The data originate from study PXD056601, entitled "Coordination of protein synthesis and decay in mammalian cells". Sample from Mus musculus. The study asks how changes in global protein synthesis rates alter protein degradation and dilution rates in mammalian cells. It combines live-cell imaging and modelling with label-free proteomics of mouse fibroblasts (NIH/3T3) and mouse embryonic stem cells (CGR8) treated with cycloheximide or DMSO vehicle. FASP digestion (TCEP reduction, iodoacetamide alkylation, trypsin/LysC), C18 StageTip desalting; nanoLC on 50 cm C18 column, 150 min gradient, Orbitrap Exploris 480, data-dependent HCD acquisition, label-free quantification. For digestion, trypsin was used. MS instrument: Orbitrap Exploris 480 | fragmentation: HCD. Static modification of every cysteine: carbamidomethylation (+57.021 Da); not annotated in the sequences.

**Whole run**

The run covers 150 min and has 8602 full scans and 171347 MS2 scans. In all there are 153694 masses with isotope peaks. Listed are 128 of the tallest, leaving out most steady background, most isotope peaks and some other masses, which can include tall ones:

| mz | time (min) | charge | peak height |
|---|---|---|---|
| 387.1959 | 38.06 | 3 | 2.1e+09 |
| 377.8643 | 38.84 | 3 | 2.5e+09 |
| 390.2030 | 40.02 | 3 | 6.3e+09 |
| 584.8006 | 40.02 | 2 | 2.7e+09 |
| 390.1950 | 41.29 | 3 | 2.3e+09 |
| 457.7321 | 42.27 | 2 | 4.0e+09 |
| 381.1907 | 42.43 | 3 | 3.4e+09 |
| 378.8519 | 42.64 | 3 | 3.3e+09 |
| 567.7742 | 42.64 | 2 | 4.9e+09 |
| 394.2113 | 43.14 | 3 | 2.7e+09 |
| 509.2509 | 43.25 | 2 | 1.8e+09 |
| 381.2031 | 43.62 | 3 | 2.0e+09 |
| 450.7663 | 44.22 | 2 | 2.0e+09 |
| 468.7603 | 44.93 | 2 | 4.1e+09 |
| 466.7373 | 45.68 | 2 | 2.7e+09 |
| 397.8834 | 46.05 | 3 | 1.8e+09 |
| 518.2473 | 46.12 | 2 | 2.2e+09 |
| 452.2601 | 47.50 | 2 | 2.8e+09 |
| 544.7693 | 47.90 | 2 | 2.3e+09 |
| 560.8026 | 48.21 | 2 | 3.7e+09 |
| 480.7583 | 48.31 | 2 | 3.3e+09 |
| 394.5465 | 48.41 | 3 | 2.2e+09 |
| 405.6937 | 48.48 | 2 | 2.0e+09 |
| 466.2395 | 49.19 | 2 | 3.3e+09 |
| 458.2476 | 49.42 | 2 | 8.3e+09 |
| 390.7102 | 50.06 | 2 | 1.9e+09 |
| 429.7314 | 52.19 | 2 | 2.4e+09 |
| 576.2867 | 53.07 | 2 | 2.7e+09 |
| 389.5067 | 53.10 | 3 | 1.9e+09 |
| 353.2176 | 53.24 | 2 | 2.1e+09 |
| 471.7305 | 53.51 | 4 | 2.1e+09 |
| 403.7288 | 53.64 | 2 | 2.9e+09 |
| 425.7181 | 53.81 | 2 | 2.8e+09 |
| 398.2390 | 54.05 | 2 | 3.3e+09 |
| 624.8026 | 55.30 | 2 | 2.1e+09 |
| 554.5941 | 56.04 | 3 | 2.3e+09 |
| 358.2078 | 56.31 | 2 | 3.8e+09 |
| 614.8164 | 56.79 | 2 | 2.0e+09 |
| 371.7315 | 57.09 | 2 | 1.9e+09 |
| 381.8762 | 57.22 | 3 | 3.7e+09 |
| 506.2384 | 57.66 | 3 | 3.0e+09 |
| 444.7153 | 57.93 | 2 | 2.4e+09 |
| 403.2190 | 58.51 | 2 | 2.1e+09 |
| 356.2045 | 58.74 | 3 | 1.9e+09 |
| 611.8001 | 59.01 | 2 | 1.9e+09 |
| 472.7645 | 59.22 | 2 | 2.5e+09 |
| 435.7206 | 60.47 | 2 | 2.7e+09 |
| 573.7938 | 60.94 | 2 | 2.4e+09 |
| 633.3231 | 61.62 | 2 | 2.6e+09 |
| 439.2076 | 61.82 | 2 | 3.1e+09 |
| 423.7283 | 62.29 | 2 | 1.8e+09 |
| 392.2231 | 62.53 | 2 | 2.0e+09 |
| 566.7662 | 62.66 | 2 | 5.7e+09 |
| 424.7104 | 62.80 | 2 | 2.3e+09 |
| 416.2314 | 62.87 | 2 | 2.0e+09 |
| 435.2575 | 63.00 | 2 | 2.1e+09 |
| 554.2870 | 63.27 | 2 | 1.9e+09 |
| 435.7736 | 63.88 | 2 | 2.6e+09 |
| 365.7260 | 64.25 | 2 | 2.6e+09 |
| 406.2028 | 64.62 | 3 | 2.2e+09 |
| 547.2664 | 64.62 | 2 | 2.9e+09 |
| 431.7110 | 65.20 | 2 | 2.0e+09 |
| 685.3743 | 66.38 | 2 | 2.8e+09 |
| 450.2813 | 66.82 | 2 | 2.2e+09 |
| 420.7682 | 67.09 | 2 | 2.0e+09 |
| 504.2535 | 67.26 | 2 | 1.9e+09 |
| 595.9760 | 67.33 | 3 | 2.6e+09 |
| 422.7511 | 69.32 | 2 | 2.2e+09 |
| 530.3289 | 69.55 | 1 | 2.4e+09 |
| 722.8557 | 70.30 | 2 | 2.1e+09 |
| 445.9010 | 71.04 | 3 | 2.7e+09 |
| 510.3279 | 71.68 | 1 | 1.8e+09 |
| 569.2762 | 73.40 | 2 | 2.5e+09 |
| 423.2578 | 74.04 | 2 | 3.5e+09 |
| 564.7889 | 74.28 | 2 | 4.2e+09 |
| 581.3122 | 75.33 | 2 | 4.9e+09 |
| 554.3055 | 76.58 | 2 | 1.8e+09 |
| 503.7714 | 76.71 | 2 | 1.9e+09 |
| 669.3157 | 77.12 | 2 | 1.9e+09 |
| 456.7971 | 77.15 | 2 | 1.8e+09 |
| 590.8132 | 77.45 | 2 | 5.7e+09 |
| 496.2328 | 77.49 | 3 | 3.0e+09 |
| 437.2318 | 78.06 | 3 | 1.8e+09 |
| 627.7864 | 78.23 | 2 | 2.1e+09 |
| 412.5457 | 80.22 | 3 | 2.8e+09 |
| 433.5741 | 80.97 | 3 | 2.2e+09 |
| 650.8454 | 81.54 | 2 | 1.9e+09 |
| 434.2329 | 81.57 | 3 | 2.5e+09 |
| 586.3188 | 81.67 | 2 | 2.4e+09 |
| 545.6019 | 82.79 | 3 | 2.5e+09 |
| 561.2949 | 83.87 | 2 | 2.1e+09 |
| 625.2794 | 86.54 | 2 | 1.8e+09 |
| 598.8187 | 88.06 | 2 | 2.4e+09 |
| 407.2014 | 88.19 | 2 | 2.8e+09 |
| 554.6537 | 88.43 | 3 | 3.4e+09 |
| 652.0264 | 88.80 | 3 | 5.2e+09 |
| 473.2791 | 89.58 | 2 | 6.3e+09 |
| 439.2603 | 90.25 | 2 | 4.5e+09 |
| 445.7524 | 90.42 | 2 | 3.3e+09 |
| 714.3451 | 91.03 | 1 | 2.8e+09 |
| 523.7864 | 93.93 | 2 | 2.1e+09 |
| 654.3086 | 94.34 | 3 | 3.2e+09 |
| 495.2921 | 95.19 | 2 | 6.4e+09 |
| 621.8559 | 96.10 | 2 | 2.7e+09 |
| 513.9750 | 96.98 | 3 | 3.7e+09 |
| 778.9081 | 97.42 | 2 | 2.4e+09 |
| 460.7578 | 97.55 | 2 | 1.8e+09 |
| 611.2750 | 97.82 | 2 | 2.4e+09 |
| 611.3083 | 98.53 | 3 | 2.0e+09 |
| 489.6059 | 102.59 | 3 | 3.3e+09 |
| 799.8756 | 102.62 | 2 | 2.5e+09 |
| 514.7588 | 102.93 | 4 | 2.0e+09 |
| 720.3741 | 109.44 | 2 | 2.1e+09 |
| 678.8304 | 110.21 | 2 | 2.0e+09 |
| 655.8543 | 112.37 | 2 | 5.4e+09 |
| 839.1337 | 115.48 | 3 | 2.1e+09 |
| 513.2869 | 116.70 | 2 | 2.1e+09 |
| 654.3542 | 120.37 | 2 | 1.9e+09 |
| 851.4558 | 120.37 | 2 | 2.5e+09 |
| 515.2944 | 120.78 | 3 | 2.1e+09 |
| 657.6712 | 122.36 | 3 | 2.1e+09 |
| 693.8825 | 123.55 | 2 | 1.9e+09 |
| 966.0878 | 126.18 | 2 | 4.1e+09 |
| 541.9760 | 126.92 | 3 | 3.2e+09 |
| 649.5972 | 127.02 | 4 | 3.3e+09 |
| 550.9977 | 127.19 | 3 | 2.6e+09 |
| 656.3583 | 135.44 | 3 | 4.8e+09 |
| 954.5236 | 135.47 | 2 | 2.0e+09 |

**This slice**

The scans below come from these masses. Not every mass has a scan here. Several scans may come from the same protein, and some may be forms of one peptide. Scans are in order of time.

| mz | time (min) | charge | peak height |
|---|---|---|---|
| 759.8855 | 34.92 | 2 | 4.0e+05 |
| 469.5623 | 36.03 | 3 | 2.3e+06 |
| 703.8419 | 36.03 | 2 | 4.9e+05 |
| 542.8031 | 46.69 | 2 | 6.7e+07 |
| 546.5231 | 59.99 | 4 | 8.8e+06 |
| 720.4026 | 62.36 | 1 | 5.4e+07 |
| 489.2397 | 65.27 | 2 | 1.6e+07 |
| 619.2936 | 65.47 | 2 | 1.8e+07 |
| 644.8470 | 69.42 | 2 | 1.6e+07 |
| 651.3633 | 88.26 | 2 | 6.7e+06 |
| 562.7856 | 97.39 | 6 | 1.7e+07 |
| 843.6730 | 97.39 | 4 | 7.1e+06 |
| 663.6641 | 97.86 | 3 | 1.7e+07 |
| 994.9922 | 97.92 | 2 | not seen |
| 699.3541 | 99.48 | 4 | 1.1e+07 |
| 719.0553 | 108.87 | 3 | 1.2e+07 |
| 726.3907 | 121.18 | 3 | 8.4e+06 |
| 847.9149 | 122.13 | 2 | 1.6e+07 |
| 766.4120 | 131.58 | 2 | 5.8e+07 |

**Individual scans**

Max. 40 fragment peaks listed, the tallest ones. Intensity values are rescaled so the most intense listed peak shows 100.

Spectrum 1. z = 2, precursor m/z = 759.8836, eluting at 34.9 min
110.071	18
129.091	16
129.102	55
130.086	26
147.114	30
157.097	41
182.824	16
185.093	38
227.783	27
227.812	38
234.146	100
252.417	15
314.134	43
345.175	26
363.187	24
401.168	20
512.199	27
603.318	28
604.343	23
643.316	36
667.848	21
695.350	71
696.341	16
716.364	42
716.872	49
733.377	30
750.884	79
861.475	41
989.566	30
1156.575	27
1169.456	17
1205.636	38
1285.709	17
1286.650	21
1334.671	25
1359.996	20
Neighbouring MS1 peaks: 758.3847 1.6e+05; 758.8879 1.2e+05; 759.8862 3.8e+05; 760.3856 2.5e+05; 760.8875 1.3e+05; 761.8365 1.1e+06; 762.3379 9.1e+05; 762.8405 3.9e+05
Peptide: SPESEKKEQLESK (99%)
Explained peaks:
129.102,y1-H2O
130.086,y1-NH3
147.114,y1
157.097,a2
185.093,b2
234.146,y2
314.134,b3
345.175,y3-H2O
363.187,y3
401.168,b4
512.199,b5-H2O
603.318,y10 2+
643.316,b11 2+
667.848,y11 2+
716.364,y12 2+
716.872,y12 2+ 13C
733.377,y6
750.884,precursor-H2O 2+
861.475,y7
989.566,y8
1156.575,b10
1205.636,y10
1334.671,y11

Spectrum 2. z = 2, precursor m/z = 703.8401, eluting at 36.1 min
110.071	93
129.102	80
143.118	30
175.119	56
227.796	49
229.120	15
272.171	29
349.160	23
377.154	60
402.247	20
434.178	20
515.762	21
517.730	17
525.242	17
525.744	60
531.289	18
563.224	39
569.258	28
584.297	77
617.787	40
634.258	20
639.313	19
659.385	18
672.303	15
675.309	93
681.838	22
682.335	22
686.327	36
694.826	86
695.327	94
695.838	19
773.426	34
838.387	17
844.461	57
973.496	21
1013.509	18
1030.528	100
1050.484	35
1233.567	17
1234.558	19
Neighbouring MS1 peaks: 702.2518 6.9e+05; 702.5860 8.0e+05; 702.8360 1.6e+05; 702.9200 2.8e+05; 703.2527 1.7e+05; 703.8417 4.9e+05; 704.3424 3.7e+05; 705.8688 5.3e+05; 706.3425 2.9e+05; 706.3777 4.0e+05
Peptide: (pyro)-QQHGEANKENIR (99%)
Explained peaks:
110.071,imm(H)
175.119,y1
349.160,a3
377.154,b3
402.247,y3
434.178,b4
515.762,y9 2+
531.289,y4
563.224,b5
584.297,y10 2+
634.258,b6
659.385,y5
695.327,precursor-NH3 2+
773.426,y6
844.461,y7
973.496,y8
1013.509,y9-NH3
1030.528,y9

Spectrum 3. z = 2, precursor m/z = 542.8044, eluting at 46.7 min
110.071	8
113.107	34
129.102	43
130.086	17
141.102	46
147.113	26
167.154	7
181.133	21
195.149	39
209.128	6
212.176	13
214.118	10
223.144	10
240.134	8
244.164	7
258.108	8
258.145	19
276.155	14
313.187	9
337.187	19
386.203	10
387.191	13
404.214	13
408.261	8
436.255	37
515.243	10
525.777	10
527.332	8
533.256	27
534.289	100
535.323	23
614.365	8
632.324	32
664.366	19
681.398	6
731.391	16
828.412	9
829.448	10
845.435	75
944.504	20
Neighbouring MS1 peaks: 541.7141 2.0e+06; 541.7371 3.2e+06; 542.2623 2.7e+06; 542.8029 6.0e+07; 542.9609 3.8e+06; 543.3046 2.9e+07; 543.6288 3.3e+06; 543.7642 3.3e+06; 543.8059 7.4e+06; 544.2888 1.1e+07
Peptide: KVQVPEEQK (80%); alternatively KVQPVEEQK (5%)
Two adjacent residues could be the other way round.
Explained peaks for the first candidate:
129.102,y1-H2O
130.086,y1-NH3
147.113,y1
258.145,y2-NH3
386.203,y3-H2O
387.191,y3-NH3
404.214,y3
515.243,y4-H2O
533.256,y4
534.289,precursor-NH3 2+
535.323,b5-NH3
664.366,b6-NH3
681.398,b6

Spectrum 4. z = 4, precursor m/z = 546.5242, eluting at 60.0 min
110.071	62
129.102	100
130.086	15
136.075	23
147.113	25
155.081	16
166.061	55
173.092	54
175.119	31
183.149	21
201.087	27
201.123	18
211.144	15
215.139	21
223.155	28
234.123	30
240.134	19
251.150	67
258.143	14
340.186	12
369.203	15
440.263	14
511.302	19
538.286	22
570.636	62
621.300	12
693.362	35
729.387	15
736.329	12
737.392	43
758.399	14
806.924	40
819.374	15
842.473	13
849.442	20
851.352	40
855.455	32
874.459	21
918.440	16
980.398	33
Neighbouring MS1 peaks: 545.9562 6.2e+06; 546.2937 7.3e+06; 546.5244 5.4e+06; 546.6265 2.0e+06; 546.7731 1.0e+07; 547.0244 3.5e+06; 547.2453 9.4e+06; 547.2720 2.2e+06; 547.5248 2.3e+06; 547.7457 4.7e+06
Peptide: AEGSEPPAAELKEHPEAPAPR (90%)
Explained peaks:
110.071,imm(H)
173.092,a2
175.119,y1
201.087,b2
240.134,int. PAA
369.203,y7 2+
440.263,y4
511.302,y5
538.286,y15 3+
570.636,y16 3+
737.392,y7
758.399,y14 2+
806.924,y15 2+
855.455,y16 2+
874.459,y8
Probably mixed in: IEDDSDMIR [z=2] - y5 621.300, y6 736.329, y7 851.352, y8 980.398

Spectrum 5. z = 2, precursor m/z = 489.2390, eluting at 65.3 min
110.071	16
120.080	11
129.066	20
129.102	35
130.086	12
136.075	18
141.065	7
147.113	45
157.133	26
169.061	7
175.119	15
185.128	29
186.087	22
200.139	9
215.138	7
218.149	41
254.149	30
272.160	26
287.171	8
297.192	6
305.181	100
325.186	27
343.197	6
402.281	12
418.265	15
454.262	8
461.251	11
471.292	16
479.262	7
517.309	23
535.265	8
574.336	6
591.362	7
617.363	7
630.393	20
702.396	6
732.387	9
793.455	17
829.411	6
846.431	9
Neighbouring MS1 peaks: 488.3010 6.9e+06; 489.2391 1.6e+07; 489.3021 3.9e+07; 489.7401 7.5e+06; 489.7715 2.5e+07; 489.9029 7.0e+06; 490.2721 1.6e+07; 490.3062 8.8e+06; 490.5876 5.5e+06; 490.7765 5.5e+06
Peptide: MNDSLLER (55%); alternatively MNDLSEIR (35%)
More than one peptide fits the precursor and some of the fragments.
Explained peaks for the first candidate:
175.119,y1
617.363,y5
732.387,y6
829.411,y7-NH3
846.431,y7

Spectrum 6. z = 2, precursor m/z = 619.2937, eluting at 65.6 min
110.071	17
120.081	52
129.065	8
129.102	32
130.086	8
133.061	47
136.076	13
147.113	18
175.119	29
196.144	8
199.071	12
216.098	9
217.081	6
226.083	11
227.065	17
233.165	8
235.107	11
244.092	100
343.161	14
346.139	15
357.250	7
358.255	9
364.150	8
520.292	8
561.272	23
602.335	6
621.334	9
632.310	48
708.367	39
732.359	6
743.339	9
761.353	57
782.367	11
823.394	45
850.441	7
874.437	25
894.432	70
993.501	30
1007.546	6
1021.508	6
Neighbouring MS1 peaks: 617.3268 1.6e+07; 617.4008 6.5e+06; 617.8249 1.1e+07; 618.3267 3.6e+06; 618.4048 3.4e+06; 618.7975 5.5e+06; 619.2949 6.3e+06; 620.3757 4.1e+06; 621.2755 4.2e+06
Peptide: ESFLEASQNGR (99%)
Explained peaks:
120.081,imm(F)
175.119,y1
199.071,b2-H2O
217.081,b2
346.139,b3-H2O
364.150,b3
561.272,y5
632.310,y6
743.339,y7-H2O
761.353,y7
874.437,y8
1021.508,y9

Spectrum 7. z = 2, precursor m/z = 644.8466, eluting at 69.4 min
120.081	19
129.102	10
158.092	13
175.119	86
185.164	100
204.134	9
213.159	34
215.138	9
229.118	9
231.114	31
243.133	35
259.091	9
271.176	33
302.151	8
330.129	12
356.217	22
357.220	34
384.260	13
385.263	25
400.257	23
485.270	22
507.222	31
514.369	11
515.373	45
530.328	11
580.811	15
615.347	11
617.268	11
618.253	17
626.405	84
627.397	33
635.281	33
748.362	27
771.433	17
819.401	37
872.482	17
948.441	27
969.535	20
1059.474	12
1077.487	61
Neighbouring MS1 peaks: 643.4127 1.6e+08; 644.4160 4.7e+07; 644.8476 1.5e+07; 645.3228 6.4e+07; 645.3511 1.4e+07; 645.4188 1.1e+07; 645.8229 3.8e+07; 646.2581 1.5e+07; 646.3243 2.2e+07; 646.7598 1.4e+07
Peptide: FTAPTGVSQPVGK (99%)
Explained peaks:
120.081,imm(F)
129.102,y1-H2O
204.134,y2
231.114,b2-H2O
302.151,b3-H2O
400.257,y4
485.270,y10 2+
615.347,y6
771.433,y8
872.482,y9
969.535,y10
Probably mixed in: LVEEAIQCAEK [z=2] - b2 213.159, y4 507.222, y5 635.281, y6 748.362, y7 819.401, y8 948.441, y9 1077.487

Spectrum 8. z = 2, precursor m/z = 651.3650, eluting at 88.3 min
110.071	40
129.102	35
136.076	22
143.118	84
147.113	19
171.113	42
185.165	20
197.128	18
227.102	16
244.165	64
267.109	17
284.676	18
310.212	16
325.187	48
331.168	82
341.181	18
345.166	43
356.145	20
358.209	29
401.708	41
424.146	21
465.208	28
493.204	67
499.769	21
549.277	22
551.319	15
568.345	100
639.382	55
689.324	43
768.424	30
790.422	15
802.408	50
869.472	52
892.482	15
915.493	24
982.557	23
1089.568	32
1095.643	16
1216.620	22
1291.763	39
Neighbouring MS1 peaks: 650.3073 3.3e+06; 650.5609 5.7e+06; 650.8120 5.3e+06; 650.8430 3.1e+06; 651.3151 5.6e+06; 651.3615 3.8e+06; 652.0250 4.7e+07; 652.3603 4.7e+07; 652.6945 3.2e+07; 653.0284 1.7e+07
Peptide: IVGELLQPGGYR (90%)
Explained peaks:
136.076,imm(Y)
185.165,a2
549.277,y5
790.422,y7
1089.568,y10
Probably mixed in: VAPEEHPVLLTEAPLNPK [z=3] - y1 147.113, b2 171.113, y2 244.165, y3 358.209, y5 568.345, y6 639.382, y7 768.424, y8 869.472, y9 982.557, y10 1095.643, y12 1291.763

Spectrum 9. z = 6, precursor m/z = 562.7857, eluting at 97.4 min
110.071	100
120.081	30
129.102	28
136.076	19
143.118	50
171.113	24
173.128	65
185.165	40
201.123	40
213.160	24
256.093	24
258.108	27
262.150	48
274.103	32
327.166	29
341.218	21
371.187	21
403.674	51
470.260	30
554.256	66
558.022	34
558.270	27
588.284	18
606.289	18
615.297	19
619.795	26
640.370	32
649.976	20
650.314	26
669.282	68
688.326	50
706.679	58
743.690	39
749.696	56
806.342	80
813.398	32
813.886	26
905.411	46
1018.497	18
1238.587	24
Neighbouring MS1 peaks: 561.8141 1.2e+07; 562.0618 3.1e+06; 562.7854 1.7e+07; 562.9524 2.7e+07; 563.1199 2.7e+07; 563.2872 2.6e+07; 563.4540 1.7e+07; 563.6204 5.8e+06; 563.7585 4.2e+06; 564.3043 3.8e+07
Peptide: VLQELGLGDTVEGLNAHHIHGYIVHDYESR (99%)
Explained peaks:
110.071,imm(H)
136.076,imm(Y)
143.118,int. LG-CO
171.113,int. LG
173.128,int. TV-CO
185.165,a2
201.123,int. TV
213.160,b2
256.093,int. GDT-H2O
258.108,int. QE
262.150,y2
274.103,int. GDT
341.218,b3
403.674,y6 2+
470.260,b4
554.256,y4
588.284,y14 3+
619.795,y10 2+
640.370,b6
649.976,y16 3+
650.314,y16 3+ 13C
669.282,y5
688.326,y11 2+
706.679,y18 3+
749.696,y19 3+
806.342,y6
813.398,y13 2+
905.411,y7
1018.497,y8
1238.587,y10

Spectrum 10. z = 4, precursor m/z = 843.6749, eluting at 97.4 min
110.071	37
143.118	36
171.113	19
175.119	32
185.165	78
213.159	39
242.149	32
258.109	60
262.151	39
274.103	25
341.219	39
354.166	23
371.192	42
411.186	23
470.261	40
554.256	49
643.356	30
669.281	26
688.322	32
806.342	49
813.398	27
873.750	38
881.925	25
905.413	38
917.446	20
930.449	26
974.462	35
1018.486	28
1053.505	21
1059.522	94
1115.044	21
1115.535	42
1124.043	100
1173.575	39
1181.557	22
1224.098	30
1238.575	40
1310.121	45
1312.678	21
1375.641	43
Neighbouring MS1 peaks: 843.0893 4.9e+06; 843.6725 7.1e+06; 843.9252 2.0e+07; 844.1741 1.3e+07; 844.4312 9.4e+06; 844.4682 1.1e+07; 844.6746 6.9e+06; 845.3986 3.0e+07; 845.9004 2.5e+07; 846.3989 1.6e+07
Same neutral mass as scan 9, at another charge and at about the same time. Shared peaks include scan 9's y4, y5, y6, y7, y8, y10, y11 2+ and y13 2+.
Peptide: VLQELGLGDTVEGLNAHHIHGYIVHDYESR (99%)
Explained peaks:
110.071,imm(H)
143.118,int. LG-CO
171.113,int. LG
175.119,y1
185.165,a2
213.159,b2
242.149,int. LQ
258.109,int. QE
262.151,y2
274.103,int. GDT
341.219,b3
371.192,int. LQE
470.261,b4
554.256,y4
669.281,y5
688.322,y11 2+
806.342,y6
813.398,y13 2+
873.750,y23 3+
881.925,y14 2+
905.413,y7
917.446,y15 2+
930.449,y25 3+
974.462,y16 2+
1018.486,y8
1059.522,y18 2+
1115.044,y19-H2O 2+
1115.535,y19-NH3 2+
1124.043,y19 2+
1173.575,y20 2+
1181.557,y9
1224.098,y21 2+
1238.575,y10
1310.121,y23 2+
1375.641,y11

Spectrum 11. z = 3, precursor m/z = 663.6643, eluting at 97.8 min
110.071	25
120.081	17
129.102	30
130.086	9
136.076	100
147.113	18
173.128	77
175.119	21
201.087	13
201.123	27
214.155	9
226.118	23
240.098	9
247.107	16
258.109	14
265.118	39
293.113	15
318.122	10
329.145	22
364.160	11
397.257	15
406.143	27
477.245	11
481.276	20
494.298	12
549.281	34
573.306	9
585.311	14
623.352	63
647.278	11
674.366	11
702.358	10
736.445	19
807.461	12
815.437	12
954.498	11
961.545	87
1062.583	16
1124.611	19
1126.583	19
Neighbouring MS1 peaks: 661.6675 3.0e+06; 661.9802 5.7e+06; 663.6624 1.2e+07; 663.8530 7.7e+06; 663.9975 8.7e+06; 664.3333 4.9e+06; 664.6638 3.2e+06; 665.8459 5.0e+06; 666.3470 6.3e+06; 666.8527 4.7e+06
Peptide: EYMAEQIYPQLPEHLK (90%)
Explained peaks:
110.071,imm(H)
129.102,y1-H2O
130.086,y1-NH3
136.076,imm(Y)
147.113,y1
201.087,int. AE
226.118,int. PQ
240.098,int. EQ-H2O
258.109,int. EQ
265.118,a2
293.113,b2
329.145,int. AEQ
364.160,int. PEH
397.257,y3
406.143,b3-H2O
477.245,int. LPEH
481.276,y8 2+
623.352,y5
702.358,int. PQLPEH
961.545,y8
1124.611,y9
Probably mixed in: TVTAM(ox)DVVYALK [z=2] - b2 201.123, y4 494.298, y7 807.461, y8 954.498, y10 1126.583

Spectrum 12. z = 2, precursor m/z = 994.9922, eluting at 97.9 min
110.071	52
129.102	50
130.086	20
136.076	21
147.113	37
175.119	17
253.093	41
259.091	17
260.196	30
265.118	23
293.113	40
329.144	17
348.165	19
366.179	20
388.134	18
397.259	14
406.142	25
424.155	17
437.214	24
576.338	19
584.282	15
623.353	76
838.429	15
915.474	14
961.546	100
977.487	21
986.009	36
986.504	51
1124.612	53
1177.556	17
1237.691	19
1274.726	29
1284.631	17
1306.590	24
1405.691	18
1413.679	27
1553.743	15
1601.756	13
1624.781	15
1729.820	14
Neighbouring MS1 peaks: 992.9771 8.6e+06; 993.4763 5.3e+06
The same neutral mass as scan 11, in a different charge state and at about the same time. Recurring here: scan 11's b2, y1, y3, y5, y8 and y9.
Peptide: EYMAEQIYPQLPEHLK (99%)
Explained peaks:
110.071,imm(H)
129.102,y1-H2O
130.086,y1-NH3
136.076,imm(Y)
147.113,y1
260.196,y2
265.118,a2
293.113,b2
329.144,int. AEQ
397.259,y3
406.142,b3-H2O
424.155,b3
623.353,y5
961.546,y8
1124.612,y9
1237.691,y10

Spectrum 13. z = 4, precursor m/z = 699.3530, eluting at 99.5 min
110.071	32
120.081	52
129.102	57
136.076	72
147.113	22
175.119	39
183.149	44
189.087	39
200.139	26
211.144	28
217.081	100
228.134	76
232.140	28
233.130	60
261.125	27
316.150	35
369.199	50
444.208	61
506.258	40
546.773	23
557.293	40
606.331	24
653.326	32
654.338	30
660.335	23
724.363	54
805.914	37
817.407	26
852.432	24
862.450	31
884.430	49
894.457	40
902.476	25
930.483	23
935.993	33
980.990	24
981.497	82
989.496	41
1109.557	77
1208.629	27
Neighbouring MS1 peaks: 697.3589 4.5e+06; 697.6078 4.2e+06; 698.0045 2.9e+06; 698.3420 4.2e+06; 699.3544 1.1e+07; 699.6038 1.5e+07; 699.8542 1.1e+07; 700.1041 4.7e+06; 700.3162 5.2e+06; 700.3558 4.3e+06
Peptide: SEVQIPYPLSETNQVQSGIAFHHGR (99%)
Explained peaks:
110.071,imm(H)
120.081,imm(F)
136.076,imm(Y)
175.119,y1
183.149,int. IP-CO
189.087,a2
200.139,int. VQ-CO
211.144,int. IP
217.081,b2
228.134,int. VQ
232.140,y2
233.130,int. PY-CO
261.125,int. PY
316.150,b3
369.199,y3
444.208,b4
506.258,y4
546.773,y10-NH3 2+
557.293,b5
653.326,y5
660.335,y12-NH3 2+
724.363,y6
817.407,b7
884.430,y16 2+
980.990,y18-NH3 2+
981.497,y9
989.496,y18 2+
1109.557,y10
1208.629,y11

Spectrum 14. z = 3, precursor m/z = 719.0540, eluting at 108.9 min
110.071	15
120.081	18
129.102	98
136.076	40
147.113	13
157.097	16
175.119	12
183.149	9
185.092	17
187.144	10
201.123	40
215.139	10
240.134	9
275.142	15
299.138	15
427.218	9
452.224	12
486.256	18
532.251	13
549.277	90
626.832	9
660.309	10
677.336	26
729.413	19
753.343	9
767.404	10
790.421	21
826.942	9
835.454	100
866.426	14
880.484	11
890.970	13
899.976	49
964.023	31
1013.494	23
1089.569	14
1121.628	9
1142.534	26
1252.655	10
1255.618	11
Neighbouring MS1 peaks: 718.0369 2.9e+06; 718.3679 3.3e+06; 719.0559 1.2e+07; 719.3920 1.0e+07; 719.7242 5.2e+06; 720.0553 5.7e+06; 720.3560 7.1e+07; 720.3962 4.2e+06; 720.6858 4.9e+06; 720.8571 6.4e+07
Relative to scan 8, this peptide measures about 853.42 Da heavier. Recurring here: that scan's y5, y7 and y10.
Peptide: DLKEPDRIVGELLQPGGYR (99%)
Explained peaks:
129.102,int. VG-CO
136.076,imm(Y)
157.097,int. VG
175.119,y1
201.123,a2
275.142,y5 2+
452.224,y4
486.256,b4
532.251,y5-NH3
549.277,y5
626.832,b11 2+
660.309,y6-NH3
677.336,y6
729.413,y13 2+
790.421,y7
826.942,y15-NH3 2+
835.454,y15 2+
890.970,y16-H2O 2+
899.976,y16 2+
964.023,y17 2+
1089.569,y10
1252.655,b11

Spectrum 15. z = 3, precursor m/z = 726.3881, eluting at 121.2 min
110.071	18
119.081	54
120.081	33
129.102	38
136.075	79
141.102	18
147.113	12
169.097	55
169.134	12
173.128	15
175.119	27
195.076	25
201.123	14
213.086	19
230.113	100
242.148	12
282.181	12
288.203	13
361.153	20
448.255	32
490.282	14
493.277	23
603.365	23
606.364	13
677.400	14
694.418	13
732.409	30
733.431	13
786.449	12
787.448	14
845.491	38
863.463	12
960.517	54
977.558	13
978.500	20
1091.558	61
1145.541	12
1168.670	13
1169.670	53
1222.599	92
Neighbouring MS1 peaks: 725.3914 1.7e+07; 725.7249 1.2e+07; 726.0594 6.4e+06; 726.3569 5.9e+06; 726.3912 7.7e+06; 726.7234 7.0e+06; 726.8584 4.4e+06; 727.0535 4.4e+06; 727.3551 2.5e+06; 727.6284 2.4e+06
Peptide: QLLKDIPDLYDDAAIFQAK (90%)
Explained peaks:
120.081,imm(F)
129.102,y1-H2O
136.075,imm(Y)
147.113,y1
201.123,y2-NH3
242.148,b2
493.277,y4
606.364,y5
677.400,y6
694.418,b6-NH3
863.463,y8
978.500,y9
Probably mixed in: TQMMDLELAMLR [z=2] - y1 175.119, b2 230.113, y2 288.203, b3 361.153, y4 490.282, y5 603.365, y6 732.409, y7 845.491, y8 960.517, y9 1091.558, y10 1222.599

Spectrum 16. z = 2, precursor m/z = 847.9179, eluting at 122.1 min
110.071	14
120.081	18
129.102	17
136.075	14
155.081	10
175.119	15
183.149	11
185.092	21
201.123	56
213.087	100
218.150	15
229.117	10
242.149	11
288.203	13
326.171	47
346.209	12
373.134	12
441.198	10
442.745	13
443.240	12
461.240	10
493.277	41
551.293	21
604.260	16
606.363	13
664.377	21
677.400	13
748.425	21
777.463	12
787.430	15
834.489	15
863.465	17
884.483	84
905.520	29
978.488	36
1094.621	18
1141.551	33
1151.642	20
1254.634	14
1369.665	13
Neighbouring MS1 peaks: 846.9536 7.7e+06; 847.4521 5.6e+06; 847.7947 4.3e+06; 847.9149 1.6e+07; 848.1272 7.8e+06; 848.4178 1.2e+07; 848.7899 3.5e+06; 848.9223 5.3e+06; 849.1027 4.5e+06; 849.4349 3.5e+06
Compared with scan 15, this peptide measures about 482.32 Da lighter. Recurring here: that scan's y4, y5, y6, y8 and y9.
Peptide: DIPDLYDDAAIFQAK (99%)
Explained peaks:
120.081,imm(F)
129.102,y1-H2O
136.075,imm(Y)
185.092,int. PD-CO
201.123,a2
213.087,int. PD
218.150,y2
229.117,b2
326.171,b3
346.209,y3
373.134,int. DDAA
441.198,b4
493.277,y4
604.260,int. PDLYD
606.363,y5
677.400,y6
863.465,y8
978.488,y9
1141.551,y10
1254.634,y11
1369.665,y12

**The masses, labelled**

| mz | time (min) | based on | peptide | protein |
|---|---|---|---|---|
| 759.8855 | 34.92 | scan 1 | SPESEKKEQLESK | Sqle |
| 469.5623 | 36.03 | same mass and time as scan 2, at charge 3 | (pyro)-QQHGEANKENIR | Bcas2 |
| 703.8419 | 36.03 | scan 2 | (pyro)-QQHGEANKENIR | Bcas2 |
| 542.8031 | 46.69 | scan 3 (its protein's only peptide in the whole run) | KVQVPEEQK (uncertain) | Dbp, if the peptide is right (rests on one peptide) |
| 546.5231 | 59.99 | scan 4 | AEGSEPPAAELKEHPEAPAPR | Tmem237 |
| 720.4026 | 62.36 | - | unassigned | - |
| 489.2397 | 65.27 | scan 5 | MNDSLLER (uncertain) | Tmem63a, if the peptide is right |
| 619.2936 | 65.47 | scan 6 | ESFLEASQNGR | Sqle |
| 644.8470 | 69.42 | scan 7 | FTAPTGVSQPVGK | Tmem237 |
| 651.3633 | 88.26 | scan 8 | IVGELLQPGGYR | Sqle |
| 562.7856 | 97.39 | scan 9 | VLQELGLGDTVEGLNAHHIHGYIVHDYESR | Sqle |
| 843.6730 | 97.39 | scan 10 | VLQELGLGDTVEGLNAHHIHGYIVHDYESR | Sqle |
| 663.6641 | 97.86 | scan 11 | EYMAEQIYPQLPEHLK | Sqle |
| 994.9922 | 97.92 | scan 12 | EYMAEQIYPQLPEHLK | Sqle |
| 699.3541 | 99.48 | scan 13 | SEVQIPYPLSETNQVQSGIAFHHGR | Sqle |
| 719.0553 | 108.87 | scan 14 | DLKEPDRIVGELLQPGGYR | Sqle |
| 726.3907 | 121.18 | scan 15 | QLLKDIPDLYDDAAIFQAK | Sqle |
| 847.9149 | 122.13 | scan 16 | DIPDLYDDAAIFQAK | Sqle |
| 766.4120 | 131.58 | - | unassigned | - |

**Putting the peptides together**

- Scans 1, 6, 8, 9, 10, 11, 12, 13, 14, 15 and 16: 9 peptides of Squalene monooxygenase (Sqle, P52019). These scans cover residues 82-94, 153-226, 356-382 and 431-449 of its 572 residues.
- Scans 4 and 7: 2 peptides of Transmembrane protein 237 (Tmem237, Q3V0J1). These scans cover residues 85-105 and 188-200 of its 427 residues.